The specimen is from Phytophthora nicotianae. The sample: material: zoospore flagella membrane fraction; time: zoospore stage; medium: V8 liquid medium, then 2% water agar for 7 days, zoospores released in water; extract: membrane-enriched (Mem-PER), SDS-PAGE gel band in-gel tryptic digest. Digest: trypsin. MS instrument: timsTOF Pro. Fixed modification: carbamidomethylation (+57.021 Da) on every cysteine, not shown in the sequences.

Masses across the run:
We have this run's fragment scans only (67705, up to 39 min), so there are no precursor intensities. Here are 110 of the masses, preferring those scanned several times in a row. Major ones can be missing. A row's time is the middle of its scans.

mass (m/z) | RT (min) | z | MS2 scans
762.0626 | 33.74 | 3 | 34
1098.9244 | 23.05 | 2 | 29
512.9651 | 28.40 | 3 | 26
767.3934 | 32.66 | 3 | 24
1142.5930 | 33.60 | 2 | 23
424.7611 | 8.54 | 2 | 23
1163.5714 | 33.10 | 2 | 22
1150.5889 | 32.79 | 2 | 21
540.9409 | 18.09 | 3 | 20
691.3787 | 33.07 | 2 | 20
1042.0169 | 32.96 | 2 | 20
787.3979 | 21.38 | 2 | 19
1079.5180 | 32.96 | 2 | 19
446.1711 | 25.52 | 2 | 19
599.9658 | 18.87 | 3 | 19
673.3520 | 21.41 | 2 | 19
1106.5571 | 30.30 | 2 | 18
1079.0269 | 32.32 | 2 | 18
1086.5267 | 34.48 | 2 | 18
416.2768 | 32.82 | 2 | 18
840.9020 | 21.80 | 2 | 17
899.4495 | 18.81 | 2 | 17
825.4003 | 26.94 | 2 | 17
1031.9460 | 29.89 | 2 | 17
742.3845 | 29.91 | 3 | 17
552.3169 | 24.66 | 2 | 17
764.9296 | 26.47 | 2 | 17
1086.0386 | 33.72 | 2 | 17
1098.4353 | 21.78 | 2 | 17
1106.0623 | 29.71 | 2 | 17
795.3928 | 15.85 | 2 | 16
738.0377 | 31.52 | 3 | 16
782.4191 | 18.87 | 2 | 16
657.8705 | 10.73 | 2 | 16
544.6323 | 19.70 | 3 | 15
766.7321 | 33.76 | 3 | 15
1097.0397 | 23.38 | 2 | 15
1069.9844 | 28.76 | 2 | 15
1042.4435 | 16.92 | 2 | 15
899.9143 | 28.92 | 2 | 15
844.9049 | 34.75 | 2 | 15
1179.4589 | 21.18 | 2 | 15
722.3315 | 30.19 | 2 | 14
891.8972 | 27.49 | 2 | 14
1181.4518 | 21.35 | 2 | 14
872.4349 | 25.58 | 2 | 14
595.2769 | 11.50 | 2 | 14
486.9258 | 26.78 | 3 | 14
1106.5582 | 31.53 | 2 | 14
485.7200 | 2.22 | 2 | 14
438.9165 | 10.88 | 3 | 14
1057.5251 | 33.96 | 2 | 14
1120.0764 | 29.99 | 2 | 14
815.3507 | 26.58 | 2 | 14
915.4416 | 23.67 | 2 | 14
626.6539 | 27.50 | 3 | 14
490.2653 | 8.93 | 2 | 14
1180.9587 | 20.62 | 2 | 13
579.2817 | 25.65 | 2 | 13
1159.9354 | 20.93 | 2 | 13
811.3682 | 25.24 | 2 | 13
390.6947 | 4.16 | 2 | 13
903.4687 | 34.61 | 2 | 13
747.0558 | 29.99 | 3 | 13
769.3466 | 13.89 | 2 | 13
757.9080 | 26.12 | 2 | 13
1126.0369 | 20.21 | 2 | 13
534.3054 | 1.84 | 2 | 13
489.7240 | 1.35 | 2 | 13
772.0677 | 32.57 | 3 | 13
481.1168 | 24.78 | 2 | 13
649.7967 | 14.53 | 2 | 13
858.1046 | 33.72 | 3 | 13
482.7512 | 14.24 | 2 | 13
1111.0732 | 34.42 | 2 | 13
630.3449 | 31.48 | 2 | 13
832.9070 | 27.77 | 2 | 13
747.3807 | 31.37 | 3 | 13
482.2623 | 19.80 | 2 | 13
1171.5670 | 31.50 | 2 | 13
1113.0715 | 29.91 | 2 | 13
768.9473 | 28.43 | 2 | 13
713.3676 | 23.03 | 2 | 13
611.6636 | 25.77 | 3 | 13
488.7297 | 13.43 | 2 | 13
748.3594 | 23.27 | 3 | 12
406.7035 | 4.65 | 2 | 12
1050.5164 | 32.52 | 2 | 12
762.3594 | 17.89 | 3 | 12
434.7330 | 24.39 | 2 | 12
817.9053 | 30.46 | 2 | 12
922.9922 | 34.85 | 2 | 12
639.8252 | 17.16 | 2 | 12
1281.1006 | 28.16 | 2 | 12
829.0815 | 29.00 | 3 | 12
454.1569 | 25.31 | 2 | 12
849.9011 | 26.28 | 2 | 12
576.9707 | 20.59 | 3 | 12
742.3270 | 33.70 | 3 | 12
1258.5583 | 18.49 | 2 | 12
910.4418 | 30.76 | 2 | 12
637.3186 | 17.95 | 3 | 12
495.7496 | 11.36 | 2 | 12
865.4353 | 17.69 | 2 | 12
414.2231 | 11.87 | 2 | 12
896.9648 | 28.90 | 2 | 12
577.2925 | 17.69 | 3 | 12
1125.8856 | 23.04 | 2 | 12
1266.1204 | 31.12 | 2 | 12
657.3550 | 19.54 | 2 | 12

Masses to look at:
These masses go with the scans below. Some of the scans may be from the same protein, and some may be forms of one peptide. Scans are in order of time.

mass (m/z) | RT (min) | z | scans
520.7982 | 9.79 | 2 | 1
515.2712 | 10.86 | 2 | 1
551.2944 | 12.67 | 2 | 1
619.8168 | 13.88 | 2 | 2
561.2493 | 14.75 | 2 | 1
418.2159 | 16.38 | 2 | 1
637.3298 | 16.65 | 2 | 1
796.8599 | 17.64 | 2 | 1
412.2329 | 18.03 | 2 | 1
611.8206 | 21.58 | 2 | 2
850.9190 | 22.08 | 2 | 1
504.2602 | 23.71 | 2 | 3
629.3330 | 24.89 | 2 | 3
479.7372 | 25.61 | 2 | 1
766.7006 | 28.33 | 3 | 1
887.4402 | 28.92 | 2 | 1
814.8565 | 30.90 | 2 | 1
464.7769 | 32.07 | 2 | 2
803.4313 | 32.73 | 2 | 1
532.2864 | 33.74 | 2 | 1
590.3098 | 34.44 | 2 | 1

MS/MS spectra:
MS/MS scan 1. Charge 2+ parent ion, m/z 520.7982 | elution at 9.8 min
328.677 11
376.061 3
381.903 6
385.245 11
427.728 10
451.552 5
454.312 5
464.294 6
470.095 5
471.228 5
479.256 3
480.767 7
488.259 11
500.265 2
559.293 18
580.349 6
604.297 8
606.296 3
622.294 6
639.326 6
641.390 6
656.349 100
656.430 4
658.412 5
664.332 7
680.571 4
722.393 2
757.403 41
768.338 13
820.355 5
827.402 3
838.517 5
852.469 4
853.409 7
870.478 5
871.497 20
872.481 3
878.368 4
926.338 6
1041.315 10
Matched peaks: 328.677: y7^2; 385.245: b4; 464.294: b5-H2O; 471.228: y5-NH3; 488.259: y5; 559.293: y6; 639.326: y7-NH3; 656.349: y7; 757.403: y8; 852.469: y9-H2O; 870.478: y9
Proposed peptide: AVITPAGQAGR
Est. probability: 0.99

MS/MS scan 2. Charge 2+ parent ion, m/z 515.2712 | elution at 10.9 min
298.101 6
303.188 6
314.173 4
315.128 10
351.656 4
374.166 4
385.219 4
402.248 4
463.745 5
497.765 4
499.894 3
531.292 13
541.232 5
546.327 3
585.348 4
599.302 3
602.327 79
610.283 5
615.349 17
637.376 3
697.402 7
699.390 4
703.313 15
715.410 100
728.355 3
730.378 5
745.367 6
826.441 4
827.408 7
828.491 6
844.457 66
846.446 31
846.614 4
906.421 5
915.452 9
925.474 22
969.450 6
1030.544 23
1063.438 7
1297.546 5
Matched peaks: 298.101: b3-NH3; 314.173: int(AEL); 315.128: b3; 385.219: y3-NH3; 402.248: y3; 531.292: y4; 602.327: y5; 610.283: b6-H2O; 697.402: y6-H2O; 715.410: y6; 826.441: y7-H2O; 844.457: y7
Proposed peptide: NAELAEVQR
Est. probability: 0.99

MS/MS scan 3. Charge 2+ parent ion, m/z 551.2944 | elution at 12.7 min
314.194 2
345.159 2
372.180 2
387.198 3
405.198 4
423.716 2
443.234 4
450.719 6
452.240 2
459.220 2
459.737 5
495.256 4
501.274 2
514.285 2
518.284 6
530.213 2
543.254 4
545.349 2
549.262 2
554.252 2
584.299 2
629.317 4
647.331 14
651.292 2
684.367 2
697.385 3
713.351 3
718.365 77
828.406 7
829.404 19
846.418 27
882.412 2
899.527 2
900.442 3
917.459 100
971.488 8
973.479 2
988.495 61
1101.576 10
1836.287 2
Matched peaks: 372.180: int(ELE); 405.198: y3; 423.716: y7^2; 450.719: y8-NH3^2; 518.284: y4; 584.299: b6; 629.317: y5-H2O; 647.331: y5; 697.385: b7; 718.365: y6; 828.406: y7-H2O; 829.404: y7-NH3; 846.418: y7; 900.442: y8-NH3; 917.459: y8; 988.495: y9; 1101.576: prec
Proposed peptide: LAAQAELEEK
Est. probability: 0.99

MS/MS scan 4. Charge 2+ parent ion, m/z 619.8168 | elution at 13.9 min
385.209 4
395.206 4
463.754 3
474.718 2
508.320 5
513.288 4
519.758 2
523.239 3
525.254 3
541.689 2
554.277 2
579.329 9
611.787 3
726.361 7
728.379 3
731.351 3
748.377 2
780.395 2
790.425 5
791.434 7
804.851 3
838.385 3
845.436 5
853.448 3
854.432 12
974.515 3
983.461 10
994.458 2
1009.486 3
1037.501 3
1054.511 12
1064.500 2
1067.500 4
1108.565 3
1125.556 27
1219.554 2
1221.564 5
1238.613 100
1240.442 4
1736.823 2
Matched peaks: 385.209: b4; 395.206: y3; 554.277: y10-H2O^2; 579.329: y5; 726.361: y6; 731.351: b7; 790.425: y7-CH4SO; 854.432: y7; 983.461: y8; 1054.511: y9; 1064.500: b10; 1125.556: y10
Proposed peptide: IAAEQM[Oxidation]AIYGR
Est. probability: 0.99

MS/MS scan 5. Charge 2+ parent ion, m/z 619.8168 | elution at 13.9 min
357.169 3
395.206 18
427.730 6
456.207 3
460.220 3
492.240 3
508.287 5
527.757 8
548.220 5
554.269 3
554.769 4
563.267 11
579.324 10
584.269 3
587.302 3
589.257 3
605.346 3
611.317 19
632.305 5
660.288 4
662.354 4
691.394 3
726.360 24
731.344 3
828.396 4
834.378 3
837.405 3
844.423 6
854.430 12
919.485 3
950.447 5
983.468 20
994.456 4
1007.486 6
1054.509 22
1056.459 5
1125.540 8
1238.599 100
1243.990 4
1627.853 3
Same precursor as scan 4 and at about the same time. Recurring here: scan 4's b7, y3, y5, y6, y7, y8, y9 and y10.
Matched peaks: 395.206: y3; 492.240: y8^2; 508.287: y4; 527.757: y9^2; 554.269: y10-H2O^2; 554.769: y10-NH3^2; 563.267: y10^2; 579.324: y5; 726.360: y6; 731.344: b7; 837.405: y7-NH3; 844.423: b8; 854.430: y7; 983.468: y8; 1007.486: b9; 1054.509: y9; 1125.540: y10
Proposed peptide: IAAEQM[Oxidation]AIYGR
Est. probability: 0.99

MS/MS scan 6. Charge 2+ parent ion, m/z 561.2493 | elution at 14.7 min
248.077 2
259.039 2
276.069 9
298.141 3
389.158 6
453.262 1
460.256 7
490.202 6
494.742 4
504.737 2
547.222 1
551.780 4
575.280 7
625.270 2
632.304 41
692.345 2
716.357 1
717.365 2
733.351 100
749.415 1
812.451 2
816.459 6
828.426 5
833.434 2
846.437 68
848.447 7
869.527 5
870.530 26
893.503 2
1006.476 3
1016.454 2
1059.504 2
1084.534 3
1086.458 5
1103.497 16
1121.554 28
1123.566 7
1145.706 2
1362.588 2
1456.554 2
Matched peaks: 276.069: b2; 389.158: b3; 460.256: y4; 490.202: b4; 494.742: y9-H2O^2; 547.222: b5; 575.280: y5; 632.304: y6; 733.351: y7; 828.426: y8-H2O; 846.437: y8; 1006.476: y9
Proposed peptide: DCLTGDGIDR
Est. probability: 0.99

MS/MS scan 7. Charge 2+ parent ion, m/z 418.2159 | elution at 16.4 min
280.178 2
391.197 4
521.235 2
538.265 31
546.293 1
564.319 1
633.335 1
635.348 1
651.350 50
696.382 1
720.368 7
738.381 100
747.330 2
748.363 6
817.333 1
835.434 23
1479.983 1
Matched peaks: 391.197: y3; 521.235: y4-NH3; 538.265: y4; 546.293: b5; 633.335: y5-H2O; 651.350: y5; 720.368: y6-H2O; 738.381: y6; 835.434: prec
Proposed peptide: PSLFTDR
Est. probability: 0.90

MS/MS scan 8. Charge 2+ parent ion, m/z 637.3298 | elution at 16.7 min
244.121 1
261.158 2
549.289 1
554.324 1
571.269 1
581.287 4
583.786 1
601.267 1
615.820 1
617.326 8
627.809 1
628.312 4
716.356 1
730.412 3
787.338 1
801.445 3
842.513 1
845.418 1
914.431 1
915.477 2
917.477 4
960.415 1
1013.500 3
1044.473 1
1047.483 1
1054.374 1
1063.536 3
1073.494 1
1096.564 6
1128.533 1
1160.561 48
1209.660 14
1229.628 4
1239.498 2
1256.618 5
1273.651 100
Matched peaks: 261.158: y2; 601.267: int(PM[Oxidation]DAIG); 617.326: y6; 730.412: y7; 801.445: y8; 914.431: b9; 1013.500: b10; 1096.564: y11-CH4SO; 1160.561: y11; 1273.651: prec
Proposed peptide: IPM[Oxidation]DAIGAEVNK
Est. probability: 0.99

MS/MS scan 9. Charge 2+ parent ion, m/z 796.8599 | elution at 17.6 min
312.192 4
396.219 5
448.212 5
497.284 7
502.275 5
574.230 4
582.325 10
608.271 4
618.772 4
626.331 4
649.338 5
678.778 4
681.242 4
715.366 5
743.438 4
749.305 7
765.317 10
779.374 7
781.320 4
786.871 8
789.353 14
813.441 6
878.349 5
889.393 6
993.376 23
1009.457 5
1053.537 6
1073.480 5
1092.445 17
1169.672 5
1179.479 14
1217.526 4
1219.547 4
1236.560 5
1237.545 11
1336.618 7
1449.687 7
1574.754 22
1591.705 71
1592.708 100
Matched peaks: 396.219: b5-H2O; 448.212: y4; 582.325: b7-H2O; 715.366: b8; 749.305: y7; 878.349: y8; 993.376: y9; 1092.445: y10; 1179.479: y11; 1592.708: prec
Proposed peptide: GGSVLSVDEEGDDGTR
Est. probability: 0.90

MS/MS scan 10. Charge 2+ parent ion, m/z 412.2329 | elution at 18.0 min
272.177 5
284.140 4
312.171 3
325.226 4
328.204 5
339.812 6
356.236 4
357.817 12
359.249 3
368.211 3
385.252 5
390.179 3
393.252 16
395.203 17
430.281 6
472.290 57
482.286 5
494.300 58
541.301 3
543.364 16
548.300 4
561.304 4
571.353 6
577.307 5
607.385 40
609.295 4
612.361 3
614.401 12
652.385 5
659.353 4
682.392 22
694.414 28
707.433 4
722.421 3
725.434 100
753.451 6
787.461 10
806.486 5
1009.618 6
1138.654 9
Matched peaks: 393.252: y3; 494.300: y4; 607.385: y5; 659.353: b6-H2O; 694.414: y6
Proposed peptide: ESLTFVK
Est. probability: 0.75

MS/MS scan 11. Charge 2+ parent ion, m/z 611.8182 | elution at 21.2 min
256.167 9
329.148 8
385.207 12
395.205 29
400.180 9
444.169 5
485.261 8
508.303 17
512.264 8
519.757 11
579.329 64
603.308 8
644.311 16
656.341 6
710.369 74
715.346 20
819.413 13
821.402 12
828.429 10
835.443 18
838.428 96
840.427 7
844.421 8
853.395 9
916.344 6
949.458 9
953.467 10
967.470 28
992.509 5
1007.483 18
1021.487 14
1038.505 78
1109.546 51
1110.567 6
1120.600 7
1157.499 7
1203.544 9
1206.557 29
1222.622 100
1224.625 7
Relative to scan 4, this peptide measures about 16.00 Da lighter. Shared peaks include scan 4's b4, y3 and y5. Moved by the same mass: that scan's b7 to 715.346, y6 to 710.369, y7 to 838.428, y8 to 967.470, y9 to 1038.505.
Matched peaks: 256.167: b3; 329.148: int(AEQ); 385.207: b4; 395.205: y3; 519.757: y9^2; 579.329: y5; 603.308: prec-NH3^2; 644.311: b6; 710.369: y6; 715.346: b7; 821.402: y7-NH3; 828.429: b8; 838.428: y7; 949.458: y8-H2O; 967.470: y8; 1021.487: y9-NH3; 1038.505: y9; 1109.546: y10; 1222.622: prec
Proposed peptide: IAAEQMAIYGR
Est. probability: 0.99

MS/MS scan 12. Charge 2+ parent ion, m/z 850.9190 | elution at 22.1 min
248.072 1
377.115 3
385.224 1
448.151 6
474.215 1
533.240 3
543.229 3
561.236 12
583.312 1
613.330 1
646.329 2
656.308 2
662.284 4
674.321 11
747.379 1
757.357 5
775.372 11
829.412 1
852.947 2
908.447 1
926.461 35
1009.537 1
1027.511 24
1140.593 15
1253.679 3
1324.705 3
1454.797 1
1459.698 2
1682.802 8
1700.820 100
Matched peaks: 248.072: b2; 377.115: b3; 385.224: y3; 448.151: b4; 533.240: a5; 543.229: b5-H2O; 561.236: b5; 613.330: y5; 646.329: a6; 656.308: b6-H2O; 674.321: b6; 747.379: a7; 757.357: b7-H2O; 775.372: b7; 829.412: y7; 908.447: y8-H2O; 926.461: y8; 1027.511: y9; 1140.593: y10; 1253.679: y11; 1324.705: y12; 1700.820: prec
Proposed peptide: SCEALLTPSELDHTK
Est. probability: 0.99

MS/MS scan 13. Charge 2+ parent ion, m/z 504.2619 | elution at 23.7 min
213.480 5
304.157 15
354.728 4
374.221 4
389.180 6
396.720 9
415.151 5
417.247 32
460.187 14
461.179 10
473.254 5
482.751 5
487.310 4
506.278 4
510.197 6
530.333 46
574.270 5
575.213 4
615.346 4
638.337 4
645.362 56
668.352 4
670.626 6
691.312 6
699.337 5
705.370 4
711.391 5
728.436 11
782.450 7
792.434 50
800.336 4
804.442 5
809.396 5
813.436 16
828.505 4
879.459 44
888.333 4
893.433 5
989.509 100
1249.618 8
Matched peaks: 304.157: y2; 396.720: y6^2; 417.247: y3; 460.187: b4-H2O; 530.333: y4; 645.362: y5; 792.434: y6; 879.459: y7
Proposed peptide: QSFDLIER
Est. probability: 0.99

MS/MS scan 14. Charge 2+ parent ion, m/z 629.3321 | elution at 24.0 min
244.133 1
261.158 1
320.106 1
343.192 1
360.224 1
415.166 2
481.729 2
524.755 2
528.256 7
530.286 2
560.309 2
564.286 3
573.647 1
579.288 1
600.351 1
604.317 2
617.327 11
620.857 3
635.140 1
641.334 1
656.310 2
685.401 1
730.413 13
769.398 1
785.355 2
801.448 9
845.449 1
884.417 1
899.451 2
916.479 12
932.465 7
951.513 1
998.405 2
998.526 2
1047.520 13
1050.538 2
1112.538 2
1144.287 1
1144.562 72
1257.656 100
Relative to scan 8, this peptide measures about 16.00 Da lighter. The peaks in common include that scan's y2, y6, y7 and y8. Moved by the same mass: that scan's y11 to 1144.562.
Matched peaks: 244.133: y2-NH3; 261.158: y2; 343.192: y3-NH3; 360.224: y3; 415.166: int(PMDA); 528.256: b5; 560.309: y5; 564.286: y11-NH3^2; 617.327: y6; 641.334: b6; 730.413: y7; 769.398: b8; 801.448: y8; 899.451: y9-NH3; 916.479: y9; 1047.520: y10; 1144.562: y11; 1257.656: prec
Proposed peptide: IPMDAIGAEVNK
Est. probability: 0.99

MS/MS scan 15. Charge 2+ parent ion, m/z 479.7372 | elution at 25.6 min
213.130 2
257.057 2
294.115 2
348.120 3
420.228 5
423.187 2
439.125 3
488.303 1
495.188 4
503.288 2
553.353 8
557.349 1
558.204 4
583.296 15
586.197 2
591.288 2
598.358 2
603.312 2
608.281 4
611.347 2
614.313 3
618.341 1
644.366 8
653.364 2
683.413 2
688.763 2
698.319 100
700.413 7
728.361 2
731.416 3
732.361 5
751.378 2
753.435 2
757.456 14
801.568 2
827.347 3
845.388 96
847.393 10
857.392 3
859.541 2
Matched peaks: 420.228: y3; 439.125: int(DYC); 583.296: y4; 586.197: int(FDYC); 698.319: y5; 845.388: y6
Proposed peptide: LFDYCIK
Est. probability: 0.80

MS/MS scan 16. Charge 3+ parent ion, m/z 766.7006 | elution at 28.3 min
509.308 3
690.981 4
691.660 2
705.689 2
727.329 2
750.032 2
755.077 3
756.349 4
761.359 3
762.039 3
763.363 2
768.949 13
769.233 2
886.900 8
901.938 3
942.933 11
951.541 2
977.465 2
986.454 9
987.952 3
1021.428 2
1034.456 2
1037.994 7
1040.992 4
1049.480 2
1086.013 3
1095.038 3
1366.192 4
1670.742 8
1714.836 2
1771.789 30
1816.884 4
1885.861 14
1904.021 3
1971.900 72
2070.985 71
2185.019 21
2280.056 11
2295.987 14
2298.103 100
Matched peaks: 509.308: b5-H2O; 942.933: y16^2; 977.465: y17-H2O^2; 986.454: y17^2; 1670.742: y14; 1771.789: y15; 1885.861: b17-H2O; 1971.900: y17; 2070.985: y18; 2185.019: y19; 2298.103: prec
Proposed peptide: INVSITCYHVCPETSAATFK
Est. probability: 0.90

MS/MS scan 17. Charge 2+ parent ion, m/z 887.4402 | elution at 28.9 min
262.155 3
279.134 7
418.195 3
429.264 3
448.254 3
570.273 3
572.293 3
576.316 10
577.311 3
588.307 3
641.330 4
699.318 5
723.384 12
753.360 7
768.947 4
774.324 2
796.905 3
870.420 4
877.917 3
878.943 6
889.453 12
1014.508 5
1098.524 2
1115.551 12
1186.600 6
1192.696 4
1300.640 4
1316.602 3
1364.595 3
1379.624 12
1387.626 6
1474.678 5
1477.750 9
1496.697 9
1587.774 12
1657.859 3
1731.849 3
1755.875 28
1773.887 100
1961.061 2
Matched peaks: 262.155: y2; 448.254: y4; 576.316: y5; 588.307: b6; 641.330: b7-H2O; 723.384: y6; 870.420: b9-H2O; 878.943: prec-NH3^2; 1014.508: y8; 1098.524: y9-NH3; 1115.551: y9; 1186.600: y10; 1300.640: y11; 1474.678: y13; 1587.774: y14; 1773.887: prec
Proposed peptide: VSISSNATQYFQSVSR
Est. probability: 0.99

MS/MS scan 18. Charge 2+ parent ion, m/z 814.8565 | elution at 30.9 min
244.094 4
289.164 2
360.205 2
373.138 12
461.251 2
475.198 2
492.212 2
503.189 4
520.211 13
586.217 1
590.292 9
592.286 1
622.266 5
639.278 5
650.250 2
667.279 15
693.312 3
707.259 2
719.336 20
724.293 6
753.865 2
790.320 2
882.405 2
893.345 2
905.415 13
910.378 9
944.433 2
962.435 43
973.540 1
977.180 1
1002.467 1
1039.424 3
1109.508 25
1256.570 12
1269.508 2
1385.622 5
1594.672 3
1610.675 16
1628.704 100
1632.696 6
Matched peaks: 244.094: b2; 289.164: y3; 360.205: y4; 373.138: b3; 461.251: y5; 492.212: a4; 520.211: b4; 590.292: y6; 639.278: a5; 650.250: b5-NH3; 667.279: b5; 693.312: y12^2; 719.336: y7; 724.293: b6; 893.345: b7-NH3; 905.415: y8; 910.378: b7; 944.433: y9-H2O; 962.435: y9; 1039.424: b8; 1109.508: y10; 1256.570: y11; 1269.508: b10; 1385.622: y12; 1628.704: prec
Proposed peptide: NEEFFGWEETAGGR
Est. probability: 0.99

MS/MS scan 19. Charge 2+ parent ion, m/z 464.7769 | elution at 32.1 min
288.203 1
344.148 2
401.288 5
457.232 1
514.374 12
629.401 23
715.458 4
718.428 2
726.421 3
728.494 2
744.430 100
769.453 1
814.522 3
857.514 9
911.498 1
Matched peaks: 288.203: y2; 344.148: int(LDD); 401.288: y3; 457.232: int(LDDL); 514.374: y4; 629.401: y5; 726.421: y6-H2O; 744.430: y6; 857.514: y7
Proposed peptide: ALDDLLLR
Est. probability: 0.99

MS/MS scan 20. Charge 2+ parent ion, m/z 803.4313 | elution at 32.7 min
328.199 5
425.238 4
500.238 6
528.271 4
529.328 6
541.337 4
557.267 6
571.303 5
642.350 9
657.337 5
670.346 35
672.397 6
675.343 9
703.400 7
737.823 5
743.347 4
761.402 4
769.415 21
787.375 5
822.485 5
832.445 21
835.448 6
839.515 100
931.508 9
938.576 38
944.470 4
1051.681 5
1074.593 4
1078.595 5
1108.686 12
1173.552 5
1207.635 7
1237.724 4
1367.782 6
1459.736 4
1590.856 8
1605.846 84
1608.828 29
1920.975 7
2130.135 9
Matched peaks: 528.271: b5; 657.337: b6-H2O; 675.343: b6; 703.400: y6; 832.445: y7; 931.508: y8; 1078.595: y9; 1207.635: y10; 1459.736: b13; 1605.846: prec
Proposed peptide: VLDAEFVETQIVDK
Est. probability: 0.90

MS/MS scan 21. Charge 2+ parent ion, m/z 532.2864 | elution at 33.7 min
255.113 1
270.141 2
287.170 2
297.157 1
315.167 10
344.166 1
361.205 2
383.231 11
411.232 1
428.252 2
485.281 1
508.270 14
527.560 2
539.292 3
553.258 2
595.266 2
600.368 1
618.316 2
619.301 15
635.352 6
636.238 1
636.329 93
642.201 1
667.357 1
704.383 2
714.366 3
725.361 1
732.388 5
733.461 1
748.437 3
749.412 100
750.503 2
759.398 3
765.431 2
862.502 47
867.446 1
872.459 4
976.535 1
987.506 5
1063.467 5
Matched peaks: 287.170: a3; 297.157: b3-H2O; 315.167: b3; 361.205: y2; 411.232: b4-NH3; 428.252: b4; 508.270: y3; 539.292: b5-NH3; 618.316: y4-H2O; 619.301: y4-NH3; 636.329: y4; 732.388: y5-NH3; 749.412: y5; 862.502: y6; 976.535: y7
Proposed peptide: SNLLQFWR
Est. probability: 0.99

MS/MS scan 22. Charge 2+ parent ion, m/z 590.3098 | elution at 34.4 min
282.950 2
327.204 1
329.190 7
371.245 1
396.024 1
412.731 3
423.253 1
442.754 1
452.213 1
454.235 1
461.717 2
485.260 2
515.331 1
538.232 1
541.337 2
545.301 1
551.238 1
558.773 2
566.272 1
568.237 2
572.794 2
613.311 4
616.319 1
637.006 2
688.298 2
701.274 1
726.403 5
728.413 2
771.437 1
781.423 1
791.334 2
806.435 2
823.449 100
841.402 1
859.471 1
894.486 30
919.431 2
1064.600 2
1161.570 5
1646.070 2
Matched peaks: 454.235: b5; 485.260: y3; 613.311: y4; 726.403: y5; 806.435: y6-NH3; 823.449: y6; 841.402: b8-NH3; 894.486: y7; 1064.600: y9
Proposed peptide: N[Deamidated]GLAPIQYFR
Est. probability: 0.99

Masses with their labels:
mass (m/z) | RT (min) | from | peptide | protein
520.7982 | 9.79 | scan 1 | AVITPAGQAGR | PA domain-containing protein (A0A0W8AY60)
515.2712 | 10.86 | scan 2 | NAELAEVQR | Flagellar radial spoke protein 3 (A0A0W8E0B1)
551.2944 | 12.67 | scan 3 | LAAQAELEEK | Flagellar radial spoke protein 3 (A0A0W8E0B1)
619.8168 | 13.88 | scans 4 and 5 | IAAEQM[Oxidation]AIYGR | PA domain-containing protein (A0A0W8AY60)
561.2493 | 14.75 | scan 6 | DCLTGDGIDR | Choline/carnitine acyltransferase domain-containing protein (W2LN94)
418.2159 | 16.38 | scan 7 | PSLFTDR | Choline/carnitine acyltransferase domain-containing protein (W2LN94)
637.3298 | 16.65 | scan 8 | IPM[Oxidation]DAIGAEVNK | glycine--tRNA ligase (W2LYJ4)
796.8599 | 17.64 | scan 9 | GGSVLSVDEEGDDGTR | PA domain-containing protein (A0A0W8AY60)
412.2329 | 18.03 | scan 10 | ESLTFVK (uncertain) | Choline/carnitine acyltransferase domain-containing protein (W2LN94), if the peptide is right
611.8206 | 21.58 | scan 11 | IAAEQMAIYGR | PA domain-containing protein (A0A0W8AY60)
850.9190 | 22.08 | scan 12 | SCEALLTPSELDHTK | Choline/carnitine acyltransferase domain-containing protein (W2LN94)
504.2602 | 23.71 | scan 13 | QSFDLIER | Choline/carnitine acyltransferase domain-containing protein (W2LN94)
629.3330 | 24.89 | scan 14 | IPMDAIGAEVNK | glycine--tRNA ligase (W2LYJ4)
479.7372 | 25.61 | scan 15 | LFDYCIK (uncertain) | Choline/carnitine acyltransferase domain-containing protein (W2LN94), if the peptide is right
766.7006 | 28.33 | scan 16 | INVSITCYHVCPETSAATFK | Choline/carnitine acyltransferase domain-containing protein (W2LN94)
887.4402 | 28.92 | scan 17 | VSISSNATQYFQSVSR | MOB protein phocein (W2JLE1)
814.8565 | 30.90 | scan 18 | NEEFFGWEETAGGR | MOB protein phocein (W2JLE1)
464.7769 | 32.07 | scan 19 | ALDDLLLR | glycine--tRNA ligase (W2LYJ4)
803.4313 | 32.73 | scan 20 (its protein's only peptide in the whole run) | VLDAEFVETQIVDK | Uncharacterized protein (W2K086) (rests on one peptide)
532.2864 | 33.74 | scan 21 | SNLLQFWR | glycine--tRNA ligase (W2LYJ4)
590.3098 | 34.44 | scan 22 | N[Deamidated]GLAPIQYFR | PA domain-containing protein (A0A0W8AY60)

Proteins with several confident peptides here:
- Scans 1, 4, 5, 9, 11 and 22: 4 peptides of PA domain-containing protein (AM587_10017215, A0A0W8AY60). These scans cover residues 43-52, 161-171, 202-217 and 265-275 of its 451 residues.
- Scans 2 and 3: 2 peptides of Flagellar radial spoke protein 3 (AM587_10005093, A0A0W8E0B1). These scans cover residues 235-243 and 266-275 of its 352 residues.
- Scans 6, 7, 12, 13 and 16: 5 peptides of Choline/carnitine acyltransferase domain-containing protein (L917_04765, W2LN94). These scans cover residues 57-71, 278-285, 508-517, 535-541 and 588-607 of its 634 residues. Scans 10 and 15 may belong here too.
- Scans 8, 14, 19 and 21: 3 peptides of glycine--tRNA ligase (AM587_10014670, W2LYJ4). These scans cover residues 71-78, 107-114 and 648-659 of its 681 residues.
- Scans 17 and 18: 2 peptides of MOB protein phocein (AM587_10012190, W2JLE1). These scans cover residues 15-28 and 145-160 of its 211 residues.